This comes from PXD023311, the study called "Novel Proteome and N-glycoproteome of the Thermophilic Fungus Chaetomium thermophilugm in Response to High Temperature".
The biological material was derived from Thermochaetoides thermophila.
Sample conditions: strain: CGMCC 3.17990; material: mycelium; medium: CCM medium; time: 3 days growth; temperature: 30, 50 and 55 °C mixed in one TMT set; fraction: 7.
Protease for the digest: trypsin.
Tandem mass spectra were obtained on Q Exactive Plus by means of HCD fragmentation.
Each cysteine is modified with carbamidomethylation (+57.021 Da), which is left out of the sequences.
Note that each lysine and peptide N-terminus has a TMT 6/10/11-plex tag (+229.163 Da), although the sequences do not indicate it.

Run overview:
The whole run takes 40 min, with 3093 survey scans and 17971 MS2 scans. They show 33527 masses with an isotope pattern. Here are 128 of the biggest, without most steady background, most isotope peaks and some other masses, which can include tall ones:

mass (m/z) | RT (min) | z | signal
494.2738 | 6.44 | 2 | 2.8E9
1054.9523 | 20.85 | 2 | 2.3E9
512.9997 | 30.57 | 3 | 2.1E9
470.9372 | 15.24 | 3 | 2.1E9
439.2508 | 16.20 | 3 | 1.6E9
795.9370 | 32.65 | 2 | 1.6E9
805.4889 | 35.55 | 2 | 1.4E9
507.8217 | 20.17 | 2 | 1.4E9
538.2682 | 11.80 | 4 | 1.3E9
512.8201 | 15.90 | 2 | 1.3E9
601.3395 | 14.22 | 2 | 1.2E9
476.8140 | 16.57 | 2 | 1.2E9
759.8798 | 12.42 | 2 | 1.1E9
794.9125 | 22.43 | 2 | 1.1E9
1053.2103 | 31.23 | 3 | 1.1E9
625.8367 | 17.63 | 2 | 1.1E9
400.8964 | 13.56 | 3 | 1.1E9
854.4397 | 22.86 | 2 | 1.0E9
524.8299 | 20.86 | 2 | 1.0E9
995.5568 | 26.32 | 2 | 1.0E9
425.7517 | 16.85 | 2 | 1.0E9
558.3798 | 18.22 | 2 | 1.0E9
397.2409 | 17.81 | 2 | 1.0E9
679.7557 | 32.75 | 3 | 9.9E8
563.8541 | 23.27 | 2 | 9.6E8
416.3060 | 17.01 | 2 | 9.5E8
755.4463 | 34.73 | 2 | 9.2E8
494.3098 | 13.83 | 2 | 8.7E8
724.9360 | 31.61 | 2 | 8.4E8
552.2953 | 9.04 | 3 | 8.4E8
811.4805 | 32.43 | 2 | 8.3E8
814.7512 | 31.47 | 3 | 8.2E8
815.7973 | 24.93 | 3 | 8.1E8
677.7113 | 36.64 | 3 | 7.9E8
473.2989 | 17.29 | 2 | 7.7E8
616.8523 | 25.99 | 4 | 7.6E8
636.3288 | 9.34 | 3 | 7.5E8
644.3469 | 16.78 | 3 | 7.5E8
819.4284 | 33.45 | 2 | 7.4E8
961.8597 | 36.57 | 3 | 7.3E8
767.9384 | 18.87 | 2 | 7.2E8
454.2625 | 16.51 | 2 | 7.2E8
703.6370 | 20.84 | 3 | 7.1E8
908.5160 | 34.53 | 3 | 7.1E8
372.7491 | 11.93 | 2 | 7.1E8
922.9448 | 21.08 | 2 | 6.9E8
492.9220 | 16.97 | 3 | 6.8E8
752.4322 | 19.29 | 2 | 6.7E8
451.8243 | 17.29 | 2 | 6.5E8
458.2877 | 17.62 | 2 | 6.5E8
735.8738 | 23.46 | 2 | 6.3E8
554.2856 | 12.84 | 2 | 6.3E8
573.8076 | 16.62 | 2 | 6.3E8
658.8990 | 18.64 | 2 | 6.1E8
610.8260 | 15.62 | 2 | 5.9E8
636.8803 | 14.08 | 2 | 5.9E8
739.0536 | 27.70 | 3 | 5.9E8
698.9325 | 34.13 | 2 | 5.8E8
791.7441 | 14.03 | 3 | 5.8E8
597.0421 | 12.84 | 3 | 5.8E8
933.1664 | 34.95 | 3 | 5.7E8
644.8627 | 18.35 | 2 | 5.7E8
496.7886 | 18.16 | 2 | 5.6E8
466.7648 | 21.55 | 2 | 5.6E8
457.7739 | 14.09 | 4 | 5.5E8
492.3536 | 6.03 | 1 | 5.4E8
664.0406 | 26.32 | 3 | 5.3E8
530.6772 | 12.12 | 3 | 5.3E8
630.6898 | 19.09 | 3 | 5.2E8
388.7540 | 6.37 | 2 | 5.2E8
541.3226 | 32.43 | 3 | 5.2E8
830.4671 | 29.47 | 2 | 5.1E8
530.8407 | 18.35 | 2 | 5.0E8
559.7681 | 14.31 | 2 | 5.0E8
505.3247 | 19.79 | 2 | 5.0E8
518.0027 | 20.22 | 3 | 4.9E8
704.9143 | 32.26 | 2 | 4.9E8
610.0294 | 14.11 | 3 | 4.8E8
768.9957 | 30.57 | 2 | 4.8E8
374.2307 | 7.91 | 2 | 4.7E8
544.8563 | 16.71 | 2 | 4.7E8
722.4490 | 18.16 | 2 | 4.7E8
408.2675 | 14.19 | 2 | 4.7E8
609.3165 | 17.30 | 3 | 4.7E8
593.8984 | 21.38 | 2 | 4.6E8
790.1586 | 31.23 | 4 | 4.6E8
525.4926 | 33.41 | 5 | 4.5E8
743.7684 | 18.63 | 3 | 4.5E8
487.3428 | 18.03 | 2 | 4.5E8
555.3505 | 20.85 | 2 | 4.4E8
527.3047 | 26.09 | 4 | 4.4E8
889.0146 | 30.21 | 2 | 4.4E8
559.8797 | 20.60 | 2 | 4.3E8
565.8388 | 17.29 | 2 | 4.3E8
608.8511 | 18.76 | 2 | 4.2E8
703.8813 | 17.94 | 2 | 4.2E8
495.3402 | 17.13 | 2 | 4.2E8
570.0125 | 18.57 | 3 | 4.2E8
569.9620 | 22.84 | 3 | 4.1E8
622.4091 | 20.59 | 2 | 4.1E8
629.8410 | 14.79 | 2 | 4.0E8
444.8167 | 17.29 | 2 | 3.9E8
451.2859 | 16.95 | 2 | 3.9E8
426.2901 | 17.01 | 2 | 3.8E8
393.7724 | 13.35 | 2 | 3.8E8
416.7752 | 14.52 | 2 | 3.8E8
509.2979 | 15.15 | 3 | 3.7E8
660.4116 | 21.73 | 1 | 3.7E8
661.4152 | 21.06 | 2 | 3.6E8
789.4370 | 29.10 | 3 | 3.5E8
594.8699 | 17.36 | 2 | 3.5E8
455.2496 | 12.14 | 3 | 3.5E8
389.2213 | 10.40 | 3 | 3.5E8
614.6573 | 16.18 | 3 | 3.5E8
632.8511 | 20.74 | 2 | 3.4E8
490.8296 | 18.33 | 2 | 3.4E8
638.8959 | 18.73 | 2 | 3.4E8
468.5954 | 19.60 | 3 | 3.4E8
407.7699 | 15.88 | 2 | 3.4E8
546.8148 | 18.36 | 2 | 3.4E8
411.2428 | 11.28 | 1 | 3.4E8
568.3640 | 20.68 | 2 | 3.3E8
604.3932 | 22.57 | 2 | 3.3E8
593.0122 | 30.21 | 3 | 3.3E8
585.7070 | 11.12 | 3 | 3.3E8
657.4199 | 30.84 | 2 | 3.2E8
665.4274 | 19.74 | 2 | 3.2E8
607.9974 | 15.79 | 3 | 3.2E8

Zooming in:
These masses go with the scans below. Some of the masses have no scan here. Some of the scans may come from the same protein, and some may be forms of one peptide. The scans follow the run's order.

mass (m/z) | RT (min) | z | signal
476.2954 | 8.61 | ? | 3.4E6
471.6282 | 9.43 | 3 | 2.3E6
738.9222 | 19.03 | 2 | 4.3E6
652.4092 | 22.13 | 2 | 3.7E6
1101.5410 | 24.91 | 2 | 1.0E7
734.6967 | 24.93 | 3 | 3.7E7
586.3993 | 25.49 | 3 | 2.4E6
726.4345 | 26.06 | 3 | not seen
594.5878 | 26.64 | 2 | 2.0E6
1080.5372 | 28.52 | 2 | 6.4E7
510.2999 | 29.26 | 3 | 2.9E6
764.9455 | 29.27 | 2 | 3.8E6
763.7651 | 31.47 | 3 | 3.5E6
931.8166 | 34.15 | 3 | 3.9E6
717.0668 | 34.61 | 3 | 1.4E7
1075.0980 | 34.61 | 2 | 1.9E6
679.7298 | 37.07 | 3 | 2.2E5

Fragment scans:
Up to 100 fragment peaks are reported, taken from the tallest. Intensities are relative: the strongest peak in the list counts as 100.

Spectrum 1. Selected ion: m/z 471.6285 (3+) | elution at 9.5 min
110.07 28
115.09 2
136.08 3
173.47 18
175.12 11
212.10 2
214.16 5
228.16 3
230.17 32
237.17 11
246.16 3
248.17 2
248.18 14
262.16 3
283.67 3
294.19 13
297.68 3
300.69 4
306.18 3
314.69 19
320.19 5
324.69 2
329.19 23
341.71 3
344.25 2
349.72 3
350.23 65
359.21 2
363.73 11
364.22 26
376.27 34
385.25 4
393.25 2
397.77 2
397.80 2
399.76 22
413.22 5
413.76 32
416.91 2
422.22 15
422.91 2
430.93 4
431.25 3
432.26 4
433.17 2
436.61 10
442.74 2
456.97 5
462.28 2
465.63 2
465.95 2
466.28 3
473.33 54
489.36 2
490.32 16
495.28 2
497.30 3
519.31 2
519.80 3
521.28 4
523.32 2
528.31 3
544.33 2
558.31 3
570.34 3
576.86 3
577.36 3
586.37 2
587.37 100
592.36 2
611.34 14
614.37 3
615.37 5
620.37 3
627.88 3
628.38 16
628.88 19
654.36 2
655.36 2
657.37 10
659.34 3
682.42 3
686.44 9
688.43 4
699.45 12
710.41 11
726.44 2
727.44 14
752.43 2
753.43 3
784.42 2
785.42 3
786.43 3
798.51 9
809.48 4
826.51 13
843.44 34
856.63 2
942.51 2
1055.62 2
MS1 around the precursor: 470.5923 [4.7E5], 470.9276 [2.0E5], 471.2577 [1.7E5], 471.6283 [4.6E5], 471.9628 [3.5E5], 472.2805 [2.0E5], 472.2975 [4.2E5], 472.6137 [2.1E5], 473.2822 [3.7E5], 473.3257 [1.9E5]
Fragment annotation: 376.27 y1 +K, 490.32 y2 +N, 587.37 y3 +P, 294.19 y3^2+, 686.44 y4 +V, 628.38 b3 +RQN, 314.69 b3^2+, 727.44 b4 +V, 364.22 b4^2+, 826.51 b5 +V, 413.76 b5^2+, 462.28 b6^2+ +P, 519.31 b7^2+ +N, 570.34 y3-NH3, 497.30 b2-NH3, 611.34 b3-NH3, 306.18 b3-NH3^2+, 710.41 b4-NH3, 809.48 b5-NH3, 699.45 a4, 798.51 a5, 465.63 p-H2O^3+, 465.95 p-NH3^3+, 230.17 tag ion, 466.28 p-NH3^3+ M+1
Sequence: RQNVVPNK (confidence 0.99)
Protein: Ribosomal protein L19 (CTHT_0047080, G0S9T3, Chaetomium thermophilum)

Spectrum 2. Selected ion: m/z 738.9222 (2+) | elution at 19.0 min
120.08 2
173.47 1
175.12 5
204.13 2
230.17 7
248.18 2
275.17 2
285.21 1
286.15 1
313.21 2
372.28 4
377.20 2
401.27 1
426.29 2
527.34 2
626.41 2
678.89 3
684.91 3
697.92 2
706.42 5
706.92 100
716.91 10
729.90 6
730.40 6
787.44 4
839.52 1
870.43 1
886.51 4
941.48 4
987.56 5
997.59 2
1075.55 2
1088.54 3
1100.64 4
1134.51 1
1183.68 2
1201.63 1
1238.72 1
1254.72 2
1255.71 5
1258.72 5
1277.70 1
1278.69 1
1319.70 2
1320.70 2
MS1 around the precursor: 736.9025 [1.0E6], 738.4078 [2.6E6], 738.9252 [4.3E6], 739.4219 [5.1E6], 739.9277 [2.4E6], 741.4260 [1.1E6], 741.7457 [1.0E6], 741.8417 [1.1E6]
Fragment annotation: 175.12 y1 +R, 787.44 y8, 886.51 y9 +V, 987.56 y10 +T, 1100.64 y11 +I, 377.20 b1 +M[Oxidation], 286.15 y2-NH3, 426.29 b2-CH4SO, 527.34 b3-CH4SO, 626.41 b4-CH4SO, 839.52 b7-CH4SO, 997.59 b9-CH4SO, 706.92 p-CH4SO^2+, 730.40 p-NH3^2+, 230.17 tag ion
Sequence: M[Oxidation]ITVGGVGTLQR (confidence 0.90)
Protein: Succinate-semialdehyde dehydrogenase (CTHT_0073510, G0SHV5, Chaetomium thermophilum)

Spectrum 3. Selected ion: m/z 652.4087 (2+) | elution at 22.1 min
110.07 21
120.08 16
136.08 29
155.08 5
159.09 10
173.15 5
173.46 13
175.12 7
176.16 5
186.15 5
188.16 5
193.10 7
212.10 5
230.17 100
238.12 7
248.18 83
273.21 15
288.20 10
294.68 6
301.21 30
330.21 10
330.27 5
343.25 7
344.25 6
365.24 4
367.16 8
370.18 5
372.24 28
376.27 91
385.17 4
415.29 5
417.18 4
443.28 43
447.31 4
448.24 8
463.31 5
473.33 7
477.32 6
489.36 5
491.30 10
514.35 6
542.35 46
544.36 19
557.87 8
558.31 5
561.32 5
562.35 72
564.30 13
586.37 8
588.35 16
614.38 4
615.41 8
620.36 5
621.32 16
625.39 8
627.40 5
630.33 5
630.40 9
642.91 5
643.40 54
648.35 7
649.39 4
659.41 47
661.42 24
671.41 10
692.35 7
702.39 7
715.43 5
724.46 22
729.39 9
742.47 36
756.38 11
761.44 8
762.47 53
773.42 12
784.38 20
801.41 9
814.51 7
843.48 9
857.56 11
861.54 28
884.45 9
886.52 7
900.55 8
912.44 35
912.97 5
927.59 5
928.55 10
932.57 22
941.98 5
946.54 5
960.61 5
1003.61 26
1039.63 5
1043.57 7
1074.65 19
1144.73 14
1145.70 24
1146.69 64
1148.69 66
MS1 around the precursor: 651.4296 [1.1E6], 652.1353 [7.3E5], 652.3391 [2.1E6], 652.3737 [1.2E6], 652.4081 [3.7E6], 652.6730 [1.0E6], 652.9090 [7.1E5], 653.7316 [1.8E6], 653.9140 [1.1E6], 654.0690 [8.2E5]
Fragment annotation: 376.27 y1 +K, 562.35 y2 +W, 661.42 y3 +V, 762.47 y4 +T, 861.54 y5 +V, 932.57 y6 +A, 1003.61 y7 +A, 301.21 b1 +A, 372.24 b2 +A, 443.28 b3 +A, 542.35 b4 +V, 643.40 b5 +T, 742.47 b6 +V, 928.55 b7 +W, 625.39 b5-H2O, 724.46 b6-H2O, 273.21 a1, 344.25 a2, 415.29 a3, 514.35 a4, 900.55 a7, 159.09 Imm-W, 230.17 tag ion
Sequence: AAAVTVWK (confidence 0.99)
Protein: Ribosomal protein L19 (CTHT_0047080, G0S9T3, Chaetomium thermophilum)

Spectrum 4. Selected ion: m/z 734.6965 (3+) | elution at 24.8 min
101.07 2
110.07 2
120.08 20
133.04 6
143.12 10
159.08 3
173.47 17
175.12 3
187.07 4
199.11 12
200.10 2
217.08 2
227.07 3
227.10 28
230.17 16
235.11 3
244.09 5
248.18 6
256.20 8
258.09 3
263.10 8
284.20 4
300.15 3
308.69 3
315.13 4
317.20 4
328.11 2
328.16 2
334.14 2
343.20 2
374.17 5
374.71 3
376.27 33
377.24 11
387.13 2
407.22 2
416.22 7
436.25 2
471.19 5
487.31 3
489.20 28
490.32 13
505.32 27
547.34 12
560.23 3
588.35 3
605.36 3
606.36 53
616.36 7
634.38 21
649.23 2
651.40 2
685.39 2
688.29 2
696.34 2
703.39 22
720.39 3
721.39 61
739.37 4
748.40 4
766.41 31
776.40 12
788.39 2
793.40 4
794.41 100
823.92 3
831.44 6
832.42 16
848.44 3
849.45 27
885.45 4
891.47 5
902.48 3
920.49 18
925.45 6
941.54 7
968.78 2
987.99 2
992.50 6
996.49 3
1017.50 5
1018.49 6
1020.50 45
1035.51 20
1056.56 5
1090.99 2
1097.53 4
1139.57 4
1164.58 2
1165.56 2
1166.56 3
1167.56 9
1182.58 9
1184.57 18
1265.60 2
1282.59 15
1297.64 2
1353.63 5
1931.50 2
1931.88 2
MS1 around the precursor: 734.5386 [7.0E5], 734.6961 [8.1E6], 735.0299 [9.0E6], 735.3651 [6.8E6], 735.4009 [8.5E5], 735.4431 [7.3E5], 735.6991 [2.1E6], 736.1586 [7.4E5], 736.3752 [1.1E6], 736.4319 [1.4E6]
Fragment annotation: 376.27 y1 +K, 505.32 y2 +E, 606.36 y3 +T, 721.39 y4 +D, 849.45 y5 +Q, 920.49 y6 +A, 1035.51 y7 +D, 1182.58 y8 +F, 377.24 b1 +F, 490.32 b2 +I, 547.34 b3 +G, 634.38 b4 +S, 794.41 b5 +C, 1020.50 b7 +PE, 1167.56 b8 +F, 1282.59 b9 +D, 1353.63 b10 +A, 487.31 y2-H2O, 588.35 y3-H2O, 831.44 y5-H2O, 832.42 y5-NH3, 416.22 y5-H2O^2+, 902.48 y6-H2O, 1017.50 y7-H2O, 1018.49 y7-NH3, 1164.58 y8-H2O, 1165.56 y8-NH3, 616.36 b4-H2O, 776.40 b5-H2O, 766.41 a5, 992.50 a7, 1139.57 a8, 159.08 int DA-CO, 187.07 int DA, 199.11 int PE-CO, 200.10 int AQ, 217.08 int DT, 227.10 int PE, 235.11 int FD-CO, 244.09 int QD, 258.09 int CP, 263.10 int FD, 315.13 int DAQ, 334.14 int FDA, 374.17 int PEF, 387.13 int CPE, 489.20 int PEFD, 560.23 int PEFDA, 688.29 int PEFDAQ, 101.07 Imm-Q, 120.08 Imm-F, 133.04 Imm-C(cam), 230.17 tag ion, 1166.56 y8-NH3 M+1
Sequence: FIGSCPEFDAQDTEK (confidence 0.99)
Protein: Succinate-semialdehyde dehydrogenase (CTHT_0073510, G0SHV5, Chaetomium thermophilum)

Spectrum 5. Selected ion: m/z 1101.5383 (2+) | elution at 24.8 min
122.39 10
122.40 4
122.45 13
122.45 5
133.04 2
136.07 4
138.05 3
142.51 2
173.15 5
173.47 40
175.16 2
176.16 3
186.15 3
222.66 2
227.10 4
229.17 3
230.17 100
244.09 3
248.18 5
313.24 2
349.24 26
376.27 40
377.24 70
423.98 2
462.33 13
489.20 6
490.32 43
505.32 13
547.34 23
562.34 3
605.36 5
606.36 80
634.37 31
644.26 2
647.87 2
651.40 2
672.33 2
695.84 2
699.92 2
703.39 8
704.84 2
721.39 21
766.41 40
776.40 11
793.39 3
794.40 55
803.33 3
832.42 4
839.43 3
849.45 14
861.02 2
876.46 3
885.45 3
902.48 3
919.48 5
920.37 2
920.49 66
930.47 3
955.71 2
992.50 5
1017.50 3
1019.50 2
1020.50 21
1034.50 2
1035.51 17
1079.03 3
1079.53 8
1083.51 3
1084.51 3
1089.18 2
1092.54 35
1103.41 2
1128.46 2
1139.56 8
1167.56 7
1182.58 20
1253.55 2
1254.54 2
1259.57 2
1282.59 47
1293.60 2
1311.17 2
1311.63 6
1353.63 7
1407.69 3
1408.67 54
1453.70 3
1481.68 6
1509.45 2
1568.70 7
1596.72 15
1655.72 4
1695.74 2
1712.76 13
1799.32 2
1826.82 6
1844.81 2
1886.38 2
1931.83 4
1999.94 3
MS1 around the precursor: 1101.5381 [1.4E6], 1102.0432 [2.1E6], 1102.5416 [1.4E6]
The same neutral mass as scan 4, in a different charge state and at about the same time. The peaks in common include scan 4's y1, y2, y3, y4, y5, y6, y7 and y8.
Fragment annotation: 376.27 y1 +K, 505.32 y2 +E, 606.36 y3 +T, 721.39 y4 +D, 849.45 y5 +Q, 920.49 y6 +A, 1035.51 y7 +D, 1182.58 y8 +F, 1311.63 y9 +E, 1408.67 y10 +P, 704.84 y10^2+, 1568.70 y11 +C, 1712.76 y13 +GS, 377.24 b1 +F, 490.32 b2 +I, 547.34 b3 +G, 634.37 b4 +S, 794.40 b5 +C, 1020.50 b7 +PE, 1167.56 b8 +F, 1282.59 b9 +D, 1353.63 b10 +A, 1481.68 b11 +Q, 1596.72 b12 +D, 832.42 y5-NH3, 902.48 y6-H2O, 1017.50 y7-H2O, 695.84 y10-H2O^2+, 1695.74 y13-NH3, 776.40 b5-H2O, 349.24 a1, 462.33 a2, 766.41 a5, 992.50 a7, 1453.70 a11, 1092.54 p-H2O^2+, 227.10 int PE, 244.09 int QD, 489.20 int PEFD, 133.04 Imm-C(cam), 230.17 tag ion
Sequence: FIGSCPEFDAQDTEK (confidence 0.99)
Protein: Succinate-semialdehyde dehydrogenase (CTHT_0073510, G0SHV5, Chaetomium thermophilum)

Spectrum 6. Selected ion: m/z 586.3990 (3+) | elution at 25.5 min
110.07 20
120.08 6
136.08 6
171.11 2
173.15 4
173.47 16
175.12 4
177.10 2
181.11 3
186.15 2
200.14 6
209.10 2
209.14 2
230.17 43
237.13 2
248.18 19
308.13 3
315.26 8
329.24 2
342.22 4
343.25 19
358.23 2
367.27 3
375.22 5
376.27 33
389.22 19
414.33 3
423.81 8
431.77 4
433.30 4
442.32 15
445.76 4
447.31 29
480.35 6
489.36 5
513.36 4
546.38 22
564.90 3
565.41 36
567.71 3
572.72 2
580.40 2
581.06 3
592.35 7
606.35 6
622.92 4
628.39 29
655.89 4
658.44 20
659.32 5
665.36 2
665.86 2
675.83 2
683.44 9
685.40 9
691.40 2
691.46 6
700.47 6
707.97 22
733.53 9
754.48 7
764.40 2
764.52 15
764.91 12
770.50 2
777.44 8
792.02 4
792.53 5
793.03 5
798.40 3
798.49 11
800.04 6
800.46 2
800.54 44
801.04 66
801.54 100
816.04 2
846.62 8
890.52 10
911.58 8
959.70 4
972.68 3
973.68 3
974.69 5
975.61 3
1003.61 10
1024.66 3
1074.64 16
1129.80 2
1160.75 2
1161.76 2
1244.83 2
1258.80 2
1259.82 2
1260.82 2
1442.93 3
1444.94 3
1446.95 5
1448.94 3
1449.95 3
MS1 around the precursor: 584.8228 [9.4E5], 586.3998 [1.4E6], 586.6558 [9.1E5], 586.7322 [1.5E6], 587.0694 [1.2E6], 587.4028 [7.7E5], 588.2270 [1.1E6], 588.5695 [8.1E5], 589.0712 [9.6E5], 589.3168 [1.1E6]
Fragment annotation: 376.27 y1 +K, 733.53 y2 +K, 367.27 y2^2+, 846.62 y3 +I, 423.81 y3^2+, 959.70 y4 +I, 480.35 y4^2+, 1129.80 y6 +GL, 565.41 y6^2+, 1244.83 y7 +D, 622.92 y7^2+, 658.44 y8^2+ +A, 707.97 y9^2+ +V, 343.25 b1 +L, 442.32 b2 +V, 513.36 b3 +A, 628.39 b4 +D, 685.40 b5 +G, 798.49 b6 +L, 911.58 b7 +I, 1024.66 b8 +I, 691.46 b9^2+ +K, 315.26 a1, 414.33 a2, 770.50 a6, 580.40 p-H2O^3+, 230.17 tag ion
Sequence: LVADGLIIKK (confidence 0.99)
Protein: Ribosomal protein L19 (CTHT_0047080, G0S9T3, Chaetomium thermophilum)

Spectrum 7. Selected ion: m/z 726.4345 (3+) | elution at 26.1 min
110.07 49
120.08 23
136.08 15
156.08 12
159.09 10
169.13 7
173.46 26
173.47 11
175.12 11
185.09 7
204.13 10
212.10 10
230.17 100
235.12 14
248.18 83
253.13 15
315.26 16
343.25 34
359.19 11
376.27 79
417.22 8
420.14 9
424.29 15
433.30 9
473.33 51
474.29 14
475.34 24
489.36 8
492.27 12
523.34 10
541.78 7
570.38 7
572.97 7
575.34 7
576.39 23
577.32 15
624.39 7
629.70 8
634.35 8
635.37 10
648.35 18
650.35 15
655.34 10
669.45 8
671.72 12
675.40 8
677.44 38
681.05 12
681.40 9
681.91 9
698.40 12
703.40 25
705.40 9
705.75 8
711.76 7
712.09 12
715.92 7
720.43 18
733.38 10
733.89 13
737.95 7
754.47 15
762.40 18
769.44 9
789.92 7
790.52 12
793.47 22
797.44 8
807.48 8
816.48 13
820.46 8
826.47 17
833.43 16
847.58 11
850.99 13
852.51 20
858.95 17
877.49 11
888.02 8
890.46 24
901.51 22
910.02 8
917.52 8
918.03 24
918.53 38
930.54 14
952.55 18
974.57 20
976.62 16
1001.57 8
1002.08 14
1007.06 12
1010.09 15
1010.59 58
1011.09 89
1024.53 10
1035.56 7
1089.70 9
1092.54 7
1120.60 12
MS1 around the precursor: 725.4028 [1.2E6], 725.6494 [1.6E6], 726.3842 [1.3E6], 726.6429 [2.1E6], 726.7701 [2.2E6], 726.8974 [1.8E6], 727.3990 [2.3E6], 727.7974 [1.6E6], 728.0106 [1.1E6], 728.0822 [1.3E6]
Fragment annotation: 376.27 y1 +K, 847.58 y3 +NK, 424.29 y3^2+, 976.62 y4 +E, 1089.70 y5 +L, 624.39 y7^2+ +SA, 681.40 y8^2+ +N, 737.95 y9^2+ +L, 852.51 y11^2+ +TQ, 918.03 y12^2+ +M, 343.25 b1 +I, 474.29 b2 +M, 575.34 b3 +T, 703.40 b4 +Q, 816.48 b5 +L, 930.54 b6 +N, 901.51 b12^2+, 793.47 y10-NH3^2+, 315.26 a1, 675.40 a4, 720.43 p-H2O^3+, 230.17 tag ion, 681.91 y8^2+ M+1, 918.53 y12^2+ M+1
Sequence: IMTQLNSALENKK (confidence 0.99)
Protein: Ribosomal protein L19 (CTHT_0047080, G0S9T3, Chaetomium thermophilum)

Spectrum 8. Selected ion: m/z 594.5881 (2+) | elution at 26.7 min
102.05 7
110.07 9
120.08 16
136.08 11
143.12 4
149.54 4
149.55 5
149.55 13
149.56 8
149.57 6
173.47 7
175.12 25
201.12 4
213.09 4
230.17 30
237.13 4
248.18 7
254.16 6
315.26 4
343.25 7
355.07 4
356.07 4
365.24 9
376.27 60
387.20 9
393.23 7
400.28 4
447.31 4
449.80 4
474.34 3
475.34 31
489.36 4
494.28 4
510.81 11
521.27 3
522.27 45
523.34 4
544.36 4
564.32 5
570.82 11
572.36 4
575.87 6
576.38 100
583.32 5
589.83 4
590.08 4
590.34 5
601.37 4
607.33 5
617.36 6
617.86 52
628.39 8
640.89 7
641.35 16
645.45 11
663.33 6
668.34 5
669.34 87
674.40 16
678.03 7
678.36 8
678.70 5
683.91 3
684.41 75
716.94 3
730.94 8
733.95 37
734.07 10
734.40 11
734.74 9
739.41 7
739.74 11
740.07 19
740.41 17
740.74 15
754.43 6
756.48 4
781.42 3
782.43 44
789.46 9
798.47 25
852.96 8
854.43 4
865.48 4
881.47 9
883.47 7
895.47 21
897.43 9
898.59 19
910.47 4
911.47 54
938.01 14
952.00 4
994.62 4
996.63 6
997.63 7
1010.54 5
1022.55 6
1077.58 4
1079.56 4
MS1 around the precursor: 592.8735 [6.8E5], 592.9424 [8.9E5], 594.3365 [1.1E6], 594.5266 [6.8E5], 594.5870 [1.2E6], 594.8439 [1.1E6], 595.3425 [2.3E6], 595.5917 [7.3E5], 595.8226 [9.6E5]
Fragment annotation: no ion series assigned
Sequence: no reliable match

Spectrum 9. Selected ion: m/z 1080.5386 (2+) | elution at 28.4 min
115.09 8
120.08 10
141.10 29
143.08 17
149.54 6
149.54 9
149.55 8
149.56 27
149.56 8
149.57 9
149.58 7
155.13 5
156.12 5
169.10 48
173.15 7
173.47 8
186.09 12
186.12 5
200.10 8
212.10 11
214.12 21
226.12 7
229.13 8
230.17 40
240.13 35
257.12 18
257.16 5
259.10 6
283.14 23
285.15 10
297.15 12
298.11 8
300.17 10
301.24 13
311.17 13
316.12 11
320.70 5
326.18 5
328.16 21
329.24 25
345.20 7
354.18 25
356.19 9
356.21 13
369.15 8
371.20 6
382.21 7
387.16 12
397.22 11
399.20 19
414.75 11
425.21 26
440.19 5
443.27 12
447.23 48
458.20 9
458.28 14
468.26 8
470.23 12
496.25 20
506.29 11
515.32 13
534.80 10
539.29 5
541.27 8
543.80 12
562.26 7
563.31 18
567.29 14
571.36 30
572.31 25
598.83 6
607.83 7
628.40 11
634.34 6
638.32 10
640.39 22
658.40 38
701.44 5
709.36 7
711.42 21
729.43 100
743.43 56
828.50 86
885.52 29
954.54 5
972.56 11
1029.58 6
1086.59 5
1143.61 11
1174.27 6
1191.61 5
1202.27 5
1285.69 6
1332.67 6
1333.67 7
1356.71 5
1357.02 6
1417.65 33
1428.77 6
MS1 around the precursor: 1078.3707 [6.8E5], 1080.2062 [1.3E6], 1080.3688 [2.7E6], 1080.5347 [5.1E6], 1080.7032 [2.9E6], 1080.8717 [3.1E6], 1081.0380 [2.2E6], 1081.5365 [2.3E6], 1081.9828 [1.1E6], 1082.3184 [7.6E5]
Fragment annotation: 447.23 y4, 562.26 y5 +N[Deamidated], 1417.65 y13, 329.24 b1 +V, 515.32 b2 +W, 628.40 b3 +L, 743.43 b4 +D, 301.24 a1, 230.17 tag ion
Sequence: VWLDPNEVSEISN[Deamidated]ANSR (confidence 0.75)
Protein: Ribosomal protein L19 (CTHT_0047080, G0S9T3, Chaetomium thermophilum), if the peptide is right

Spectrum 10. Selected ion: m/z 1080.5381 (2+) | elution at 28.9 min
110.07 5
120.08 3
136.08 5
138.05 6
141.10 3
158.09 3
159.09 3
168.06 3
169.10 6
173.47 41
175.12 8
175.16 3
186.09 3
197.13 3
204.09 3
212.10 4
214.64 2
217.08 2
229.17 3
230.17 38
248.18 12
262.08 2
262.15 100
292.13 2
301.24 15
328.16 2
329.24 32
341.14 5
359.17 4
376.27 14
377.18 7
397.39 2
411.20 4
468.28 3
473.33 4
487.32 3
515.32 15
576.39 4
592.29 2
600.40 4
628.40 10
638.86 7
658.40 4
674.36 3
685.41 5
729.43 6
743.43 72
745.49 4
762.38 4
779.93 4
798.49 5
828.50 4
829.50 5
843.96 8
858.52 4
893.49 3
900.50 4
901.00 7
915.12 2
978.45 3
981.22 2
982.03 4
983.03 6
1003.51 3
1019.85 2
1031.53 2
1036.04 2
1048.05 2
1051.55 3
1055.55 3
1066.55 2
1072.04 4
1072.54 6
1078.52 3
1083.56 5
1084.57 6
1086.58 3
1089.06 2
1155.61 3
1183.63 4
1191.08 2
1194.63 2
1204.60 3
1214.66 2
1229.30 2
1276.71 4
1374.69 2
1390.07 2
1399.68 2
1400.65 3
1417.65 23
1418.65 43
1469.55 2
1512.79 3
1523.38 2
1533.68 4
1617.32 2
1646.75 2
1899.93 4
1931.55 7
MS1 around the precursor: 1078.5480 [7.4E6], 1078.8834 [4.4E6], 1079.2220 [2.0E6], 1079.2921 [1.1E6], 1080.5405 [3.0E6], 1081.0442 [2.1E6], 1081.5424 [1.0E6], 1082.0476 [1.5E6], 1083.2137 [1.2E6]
Fragment annotation: 175.12 y1 +R, 262.15 y2 +S, 377.18 y3 +N[Deamidated], 762.38 y7, 978.45 y9 +SE, 1417.65 y13, 329.24 b1 +V, 515.32 b2 +W, 628.40 b3 +L, 743.43 b4 +D, 1083.56 b7 +PNE, 158.09 y1-NH3, 359.17 y3-H2O, 1066.55 b7-NH3, 301.24 a1, 487.32 a2, 600.40 a3, 186.09 int NA, 212.10 int PN, 217.08 int SE, 341.14 int PNE, 159.09 Imm-W, 230.17 tag ion, 1084.57 b7 M+1
Sequence: VWLDPNEVSEISNAN[Deamidated]SR (confidence 0.98)
Protein: Ribosomal protein L19 (CTHT_0047080, G0S9T3, Chaetomium thermophilum)

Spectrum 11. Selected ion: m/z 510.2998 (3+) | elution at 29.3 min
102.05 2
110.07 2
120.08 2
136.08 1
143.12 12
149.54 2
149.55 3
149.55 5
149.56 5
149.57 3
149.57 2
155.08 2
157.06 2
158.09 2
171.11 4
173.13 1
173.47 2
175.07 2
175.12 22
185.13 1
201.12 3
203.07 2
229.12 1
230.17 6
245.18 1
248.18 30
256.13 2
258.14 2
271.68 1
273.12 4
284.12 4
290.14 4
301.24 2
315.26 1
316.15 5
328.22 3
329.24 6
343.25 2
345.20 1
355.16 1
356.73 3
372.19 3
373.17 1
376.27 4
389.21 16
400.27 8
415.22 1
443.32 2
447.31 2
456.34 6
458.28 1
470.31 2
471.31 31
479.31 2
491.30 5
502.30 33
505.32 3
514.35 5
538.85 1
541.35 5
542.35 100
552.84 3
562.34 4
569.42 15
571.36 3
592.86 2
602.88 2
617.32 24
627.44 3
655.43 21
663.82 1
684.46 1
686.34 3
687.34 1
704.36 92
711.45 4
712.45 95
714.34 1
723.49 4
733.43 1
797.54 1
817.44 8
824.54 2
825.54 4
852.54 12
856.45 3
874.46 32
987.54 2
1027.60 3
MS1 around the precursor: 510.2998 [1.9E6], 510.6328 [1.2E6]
Fragment annotation: 175.12 y1 +R, 290.14 y2 +D, 389.21 y3 +V, 502.30 y4 +I, 617.32 y5 +D, 704.36 y6 +S, 817.44 y7 +I, 874.46 y8 +G, 987.54 y9 +L, 329.24 b1 +V, 400.27 b2 +A, 471.31 b3 +A, 542.35 b4 +A, 655.43 b5 +L, 712.45 b6 +G, 825.54 b7 +I, 1027.60 b9 +SD, 158.09 y1-NH3, 273.12 y2-NH3, 372.19 y3-NH3, 686.34 y6-H2O, 687.34 y6-NH3, 856.45 y8-H2O, 301.24 a1, 443.32 a3, 514.35 a4, 627.44 a5, 684.46 a6, 797.54 a7, 143.12 int LG-CO, 171.11 int LG, 173.13 int IS-CO, 175.07 int SD-CO, 185.13 int AL, 201.12 int IS, 203.07 int SD, 229.12 int DI, 258.14 int GIS, 316.15 int ISD, 373.17 int GISD, 415.22 int SDIV, 230.17 tag ion
Sequence: VAAALGISDIVDR (confidence 0.99)
Protein: Ribosomal protein L19 (CTHT_0047080, G0S9T3, Chaetomium thermophilum)

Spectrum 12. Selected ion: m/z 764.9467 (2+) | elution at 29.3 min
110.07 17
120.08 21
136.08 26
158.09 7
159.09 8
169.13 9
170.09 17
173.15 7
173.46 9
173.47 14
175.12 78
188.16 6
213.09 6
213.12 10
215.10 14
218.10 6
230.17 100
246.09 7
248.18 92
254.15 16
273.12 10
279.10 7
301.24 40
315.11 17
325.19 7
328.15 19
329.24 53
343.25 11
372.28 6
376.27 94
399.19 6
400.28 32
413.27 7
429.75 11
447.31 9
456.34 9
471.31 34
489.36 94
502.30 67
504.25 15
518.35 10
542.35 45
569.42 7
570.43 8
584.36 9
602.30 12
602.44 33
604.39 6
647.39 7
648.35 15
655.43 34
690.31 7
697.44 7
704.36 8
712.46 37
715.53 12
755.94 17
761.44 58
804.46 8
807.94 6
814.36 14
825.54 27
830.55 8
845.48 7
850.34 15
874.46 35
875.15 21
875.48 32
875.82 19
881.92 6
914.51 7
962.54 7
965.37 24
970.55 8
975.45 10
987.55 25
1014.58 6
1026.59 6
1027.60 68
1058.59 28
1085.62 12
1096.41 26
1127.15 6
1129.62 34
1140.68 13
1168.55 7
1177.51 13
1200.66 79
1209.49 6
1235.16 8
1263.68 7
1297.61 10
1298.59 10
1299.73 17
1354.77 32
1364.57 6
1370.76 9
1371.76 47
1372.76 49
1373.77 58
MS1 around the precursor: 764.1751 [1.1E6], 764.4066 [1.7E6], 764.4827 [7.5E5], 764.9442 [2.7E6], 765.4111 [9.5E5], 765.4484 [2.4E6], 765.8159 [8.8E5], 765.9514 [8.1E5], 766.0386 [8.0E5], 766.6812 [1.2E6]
Same neutral mass as scan 11, at another charge and at about the same time. Recurring here: scan 11's b6, b7, b9, y1, y4, y6, y8 and y9.
Fragment annotation: 175.12 y1 +R, 502.30 y4 +IVD, 704.36 y6 +SD, 874.46 y8 +GI, 987.55 y9 +L, 1058.59 y10 +A, 1129.62 y11 +A, 1200.66 y12 +A, 329.24 b1 +V, 400.28 b2 +A, 471.31 b3 +A, 542.35 b4 +A, 655.43 b5 +L, 712.46 b6 +G, 825.54 b7 +I, 1027.60 b9 +SD, 1140.68 b10 +I, 1354.77 b12 +VD, 158.09 y1-NH3, 273.12 y2-NH3, 301.24 a1, 372.28 a2, 755.94 p-H2O^2+, 230.17 tag ion
Sequence: VAAALGISDIVDR (confidence 0.99)
Protein: Ribosomal protein L19 (CTHT_0047080, G0S9T3, Chaetomium thermophilum)

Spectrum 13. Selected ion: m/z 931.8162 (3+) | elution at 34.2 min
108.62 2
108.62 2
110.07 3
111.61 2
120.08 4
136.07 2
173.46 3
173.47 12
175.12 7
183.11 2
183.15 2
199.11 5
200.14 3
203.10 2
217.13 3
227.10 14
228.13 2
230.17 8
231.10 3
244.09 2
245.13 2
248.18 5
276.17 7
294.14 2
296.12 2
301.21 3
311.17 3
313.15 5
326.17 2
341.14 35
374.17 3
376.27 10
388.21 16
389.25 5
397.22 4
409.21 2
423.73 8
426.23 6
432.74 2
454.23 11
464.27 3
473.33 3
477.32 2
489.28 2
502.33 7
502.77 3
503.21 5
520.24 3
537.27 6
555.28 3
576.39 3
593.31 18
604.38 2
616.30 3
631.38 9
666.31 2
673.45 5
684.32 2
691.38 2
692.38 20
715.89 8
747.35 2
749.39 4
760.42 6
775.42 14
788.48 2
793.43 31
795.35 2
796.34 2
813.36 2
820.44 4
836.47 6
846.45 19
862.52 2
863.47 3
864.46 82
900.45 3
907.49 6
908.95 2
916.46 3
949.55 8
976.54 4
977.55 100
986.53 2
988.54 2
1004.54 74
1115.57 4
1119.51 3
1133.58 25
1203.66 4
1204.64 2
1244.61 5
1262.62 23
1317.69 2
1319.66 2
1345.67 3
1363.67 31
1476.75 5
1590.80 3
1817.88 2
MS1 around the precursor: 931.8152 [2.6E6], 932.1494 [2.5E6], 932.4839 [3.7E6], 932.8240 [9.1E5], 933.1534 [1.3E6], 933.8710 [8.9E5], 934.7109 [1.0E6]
Fragment annotation: 175.12 y1 +R, 276.17 y2 +T, 389.25 y3 +I, 502.33 y4 +L, 631.38 y5 +E, 760.42 y6 +E, 907.49 y7 +F, 1004.54 y8 +P, 502.77 y8^2+, 1133.58 y9 +E, 1262.62 y10 +E, 1363.67 y11 +T, 1476.75 y12 +L, 1590.80 y13 +N, 908.95 y15^2+ +PE, 301.21 b1 +A, 464.27 b2 +Y, 593.31 b3 +E, 692.38 b4 +V, 793.43 b5 +T, 864.46 b6 +A, 977.55 b7 +L, 1317.69 b10 +PEN, 986.53 y8-H2O, 1115.57 y9-H2O, 1244.61 y10-H2O, 1345.67 y11-H2O, 775.42 b5-H2O, 846.45 b6-H2O, 836.47 a6, 949.55 a7, 199.11 int PE-CO, 200.14 int NL-CO, 203.10 int TE-CO, 217.13 int PF-CO, 227.10 int PE, 228.13 int NL, 231.10 int TE, 244.09 int EN, 245.13 int PF, 341.14 int PEN, 374.17 int EPF, 454.23 int LPEN, 503.21 int EEPF, 555.28 int PENLT, 616.30 int PFEEL, 684.32 int PENLTE, 120.08 Imm-F, 136.07 Imm-Y, 230.17 tag ion
Sequence: AYEVTALPENLTEEPFEELITR (confidence 0.99)
Protein: Ribosomal protein L19 (CTHT_0047080, G0S9T3, Chaetomium thermophilum)

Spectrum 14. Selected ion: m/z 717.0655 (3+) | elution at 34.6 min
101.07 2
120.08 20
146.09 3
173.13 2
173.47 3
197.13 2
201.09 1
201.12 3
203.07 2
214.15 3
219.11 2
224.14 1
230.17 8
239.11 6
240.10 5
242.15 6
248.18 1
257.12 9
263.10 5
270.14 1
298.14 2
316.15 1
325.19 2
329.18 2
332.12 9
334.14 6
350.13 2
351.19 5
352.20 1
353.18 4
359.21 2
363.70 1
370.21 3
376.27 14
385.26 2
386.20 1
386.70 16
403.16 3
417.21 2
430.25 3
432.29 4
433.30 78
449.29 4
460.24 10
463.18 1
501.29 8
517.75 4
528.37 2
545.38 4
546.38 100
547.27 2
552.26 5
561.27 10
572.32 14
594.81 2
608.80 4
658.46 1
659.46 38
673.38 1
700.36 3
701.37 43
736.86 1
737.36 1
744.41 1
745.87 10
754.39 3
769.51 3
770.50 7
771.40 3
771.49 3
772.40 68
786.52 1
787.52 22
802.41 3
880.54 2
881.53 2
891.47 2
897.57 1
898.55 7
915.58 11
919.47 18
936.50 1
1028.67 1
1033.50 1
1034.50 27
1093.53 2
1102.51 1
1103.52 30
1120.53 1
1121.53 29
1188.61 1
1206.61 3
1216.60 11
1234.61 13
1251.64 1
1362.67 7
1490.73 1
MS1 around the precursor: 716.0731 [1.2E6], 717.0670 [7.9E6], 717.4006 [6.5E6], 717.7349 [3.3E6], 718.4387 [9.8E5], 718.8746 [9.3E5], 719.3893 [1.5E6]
Fragment annotation: 376.27 y1 +K, 433.30 y2 +G, 546.38 y3 +I, 659.46 y4 +I, 787.52 y5 +Q, 915.58 y6 +Q, 1028.67 y7 +L, 359.21 b1 +E, 430.25 b2 +A, 501.29 b3 +A, 572.32 b4 +A, 701.37 b5 +E, 772.40 b6 +A, 919.47 b7 +F, 1034.50 b8 +D, 1121.53 b9 +S, 1234.61 b10 +L, 1362.67 b11 +Q, 1490.73 b12 +Q, 528.37 y3-H2O, 770.50 y5-NH3, 898.55 y6-NH3, 754.39 b6-H2O, 1103.52 b9-H2O, 1216.60 b10-H2O, 744.41 a6, 891.47 a7, 1093.53 a9, 1206.61 a10, 173.13 int SL-CO, 201.09 int AE, 201.12 int SL, 203.07 int DS, 214.15 int LQ-CO, 219.11 int AF, 242.15 int LQ, 257.12 int QQ, 263.10 int FD, 298.14 int DSL-H2O, 316.15 int DSL, 329.18 int SLQ, 332.12 int FDS-H2O, 334.14 int AFD, 350.13 int FDS, 370.21 int LQQ, 463.18 int EAFD, 101.07 Imm-Q, 120.08 Imm-F, 230.17 tag ion
Sequence: EAAAEAFDSLQQIIGK (confidence 0.99)
Protein: Ribosomal protein L19 (CTHT_0047080, G0S9T3, Chaetomium thermophilum)

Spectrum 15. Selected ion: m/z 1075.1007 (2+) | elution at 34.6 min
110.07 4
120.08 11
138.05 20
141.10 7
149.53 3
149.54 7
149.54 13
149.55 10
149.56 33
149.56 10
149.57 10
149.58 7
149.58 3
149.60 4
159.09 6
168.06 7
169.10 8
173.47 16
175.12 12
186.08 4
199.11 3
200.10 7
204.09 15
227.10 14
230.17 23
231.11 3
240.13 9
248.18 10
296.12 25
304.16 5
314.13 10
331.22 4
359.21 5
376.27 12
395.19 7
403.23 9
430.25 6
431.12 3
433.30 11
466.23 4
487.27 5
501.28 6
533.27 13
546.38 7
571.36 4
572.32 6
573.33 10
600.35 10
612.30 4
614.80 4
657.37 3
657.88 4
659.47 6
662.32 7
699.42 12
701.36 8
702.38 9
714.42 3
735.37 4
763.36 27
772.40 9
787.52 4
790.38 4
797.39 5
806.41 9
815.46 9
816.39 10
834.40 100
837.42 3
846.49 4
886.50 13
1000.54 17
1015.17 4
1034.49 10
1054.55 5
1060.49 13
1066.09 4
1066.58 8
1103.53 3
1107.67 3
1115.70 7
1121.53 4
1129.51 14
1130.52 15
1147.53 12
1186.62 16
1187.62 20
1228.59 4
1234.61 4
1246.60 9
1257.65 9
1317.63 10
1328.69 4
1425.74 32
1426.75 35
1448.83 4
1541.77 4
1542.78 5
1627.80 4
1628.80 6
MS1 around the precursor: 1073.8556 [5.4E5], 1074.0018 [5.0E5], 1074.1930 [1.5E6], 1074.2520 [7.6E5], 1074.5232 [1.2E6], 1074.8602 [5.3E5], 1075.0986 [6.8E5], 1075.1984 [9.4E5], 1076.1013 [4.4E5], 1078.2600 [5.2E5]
The same neutral mass as scan 14, in a different charge state and at about the same time. The peaks in common include scan 14's b8, b9, b10, y1, y2, y3, y4 and y5.
Fragment annotation: 376.27 y1 +K, 433.30 y2 +G, 546.38 y3 +I, 659.47 y4 +I, 787.52 y5 +Q, 1115.70 y8 +SLQ, 1448.83 y11 +AFD, 359.21 b1 +E, 430.25 b2 +A, 501.28 b3 +A, 572.32 b4 +A, 701.36 b5 +E, 772.40 b6 +A, 1034.49 b8 +FD, 1121.53 b9 +S, 1234.61 b10 +L, 1103.53 b9-H2O, 331.22 a1, 1066.09 p-H2O^2+, 1066.58 p-NH3^2+, 120.08 Imm-F, 230.17 tag ion
Sequence: EAAAEAFDSLQQIIGK (confidence 0.90)
Protein: Ribosomal protein L19 (CTHT_0047080, G0S9T3, Chaetomium thermophilum)

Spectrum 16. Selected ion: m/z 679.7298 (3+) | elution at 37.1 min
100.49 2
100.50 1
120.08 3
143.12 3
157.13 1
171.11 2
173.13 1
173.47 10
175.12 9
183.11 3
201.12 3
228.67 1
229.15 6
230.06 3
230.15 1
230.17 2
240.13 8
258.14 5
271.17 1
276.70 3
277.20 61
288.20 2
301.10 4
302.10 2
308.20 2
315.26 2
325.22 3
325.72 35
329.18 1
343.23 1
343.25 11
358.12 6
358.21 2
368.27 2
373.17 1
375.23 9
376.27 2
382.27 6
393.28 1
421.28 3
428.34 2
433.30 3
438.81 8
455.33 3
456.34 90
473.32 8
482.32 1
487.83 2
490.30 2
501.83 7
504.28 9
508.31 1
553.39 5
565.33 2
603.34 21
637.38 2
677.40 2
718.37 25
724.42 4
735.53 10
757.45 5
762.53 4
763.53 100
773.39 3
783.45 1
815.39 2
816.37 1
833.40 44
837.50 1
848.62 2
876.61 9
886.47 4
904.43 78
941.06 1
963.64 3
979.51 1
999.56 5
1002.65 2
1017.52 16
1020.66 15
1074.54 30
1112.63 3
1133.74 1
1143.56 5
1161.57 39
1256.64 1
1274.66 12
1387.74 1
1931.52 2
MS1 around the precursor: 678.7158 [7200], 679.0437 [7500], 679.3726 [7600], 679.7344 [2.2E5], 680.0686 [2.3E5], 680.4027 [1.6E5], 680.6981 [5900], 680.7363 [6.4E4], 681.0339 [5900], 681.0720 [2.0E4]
Fragment annotation: 175.12 y1 +R, 288.20 y2 +I, 375.23 y3 +S, 504.28 y4 +E, 603.34 y5 +V, 718.37 y6 +D, 833.40 y7 +D, 904.43 y8 +A, 1017.52 y9 +L, 1074.54 y10 +G, 1161.57 y11 +S, 1274.66 y12 +L, 1387.74 y13 +I, 343.25 b1 +I, 456.34 b2 +I, 553.39 b3 +P, 763.53 b5 +PI, 876.61 b6 +L, 963.64 b7 +S, 1020.66 b8 +G, 1133.74 b9 +L, 271.17 y2-NH3, 358.21 y3-NH3, 815.39 y7-H2O, 816.37 y7-NH3, 1143.56 y11-H2O, 1256.64 y12-H2O, 1002.65 b8-H2O, 315.26 a1, 428.34 a2, 735.53 a5, 848.62 a6, 143.12 int GL-CO, 171.11 int GL, 173.13 int LS-CO, 183.11 int LS-H2O, 201.12 int LS, 240.13 int LSG-H2O, 258.14 int LSG, 302.10 int ADD, 308.20 int IPP, 329.18 int SGLA, 421.28 int IPPI, 508.31 int PPILS, 565.33 int PPILSG, 230.17 tag ion
Sequence: IIPPILSGLADDVESIR (confidence 0.99)
Protein: Ribosomal protein L19 (CTHT_0047080, G0S9T3, Chaetomium thermophilum)

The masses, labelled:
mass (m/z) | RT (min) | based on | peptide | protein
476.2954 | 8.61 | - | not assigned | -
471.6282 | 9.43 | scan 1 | RQNVVPNK | Ribosomal protein L19 (G0S9T3)
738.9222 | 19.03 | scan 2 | M[Oxidation]ITVGGVGTLQR | Succinate-semialdehyde dehydrogenase (G0SHV5)
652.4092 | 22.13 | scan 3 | AAAVTVWK | Ribosomal protein L19 (G0S9T3)
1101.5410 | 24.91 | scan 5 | FIGSCPEFDAQDTEK | Succinate-semialdehyde dehydrogenase (G0SHV5)
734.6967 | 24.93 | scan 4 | FIGSCPEFDAQDTEK | Succinate-semialdehyde dehydrogenase (G0SHV5)
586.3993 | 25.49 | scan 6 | LVADGLIIKK | Ribosomal protein L19 (G0S9T3)
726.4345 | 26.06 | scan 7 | IMTQLNSALENKK | Ribosomal protein L19 (G0S9T3)
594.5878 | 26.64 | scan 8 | not assigned | -
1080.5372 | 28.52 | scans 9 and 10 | VWLDPNEVSEISNAN[Deamidated]SR | Ribosomal protein L19 (G0S9T3)
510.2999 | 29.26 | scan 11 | VAAALGISDIVDR | Ribosomal protein L19 (G0S9T3)
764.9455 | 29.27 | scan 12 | VAAALGISDIVDR | Ribosomal protein L19 (G0S9T3)
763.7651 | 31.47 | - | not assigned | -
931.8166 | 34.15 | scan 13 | AYEVTALPENLTEEPFEELITR | Ribosomal protein L19 (G0S9T3)
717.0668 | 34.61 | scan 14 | EAAAEAFDSLQQIIGK | Ribosomal protein L19 (G0S9T3)
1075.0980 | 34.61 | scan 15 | EAAAEAFDSLQQIIGK | Ribosomal protein L19 (G0S9T3)
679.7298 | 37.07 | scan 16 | IIPPILSGLADDVESIR | Ribosomal protein L19 (G0S9T3)

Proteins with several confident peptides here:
- Scans 1, 3, 6, 7, 10, 11, 12, 13, 14, 15 and 16: 9 peptides of Ribosomal protein L19 (CTHT_0047080, G0S9T3, Chaetomium thermophilum). These scans cover residues 805-812, 944-965, 1400-1412, 1757-1773, 1880-1887, 2001-2016, 2261-2273, 2728-2744 and 2750-2759 of its 2898 residues. Scan 9 may belong here too.
- Scans 2, 4 and 5: 2 peptides of Succinate-semialdehyde dehydrogenase (CTHT_0073510, G0SHV5, Chaetomium thermophilum). These scans cover residues 42-56 and 484-495 of its 495 residues.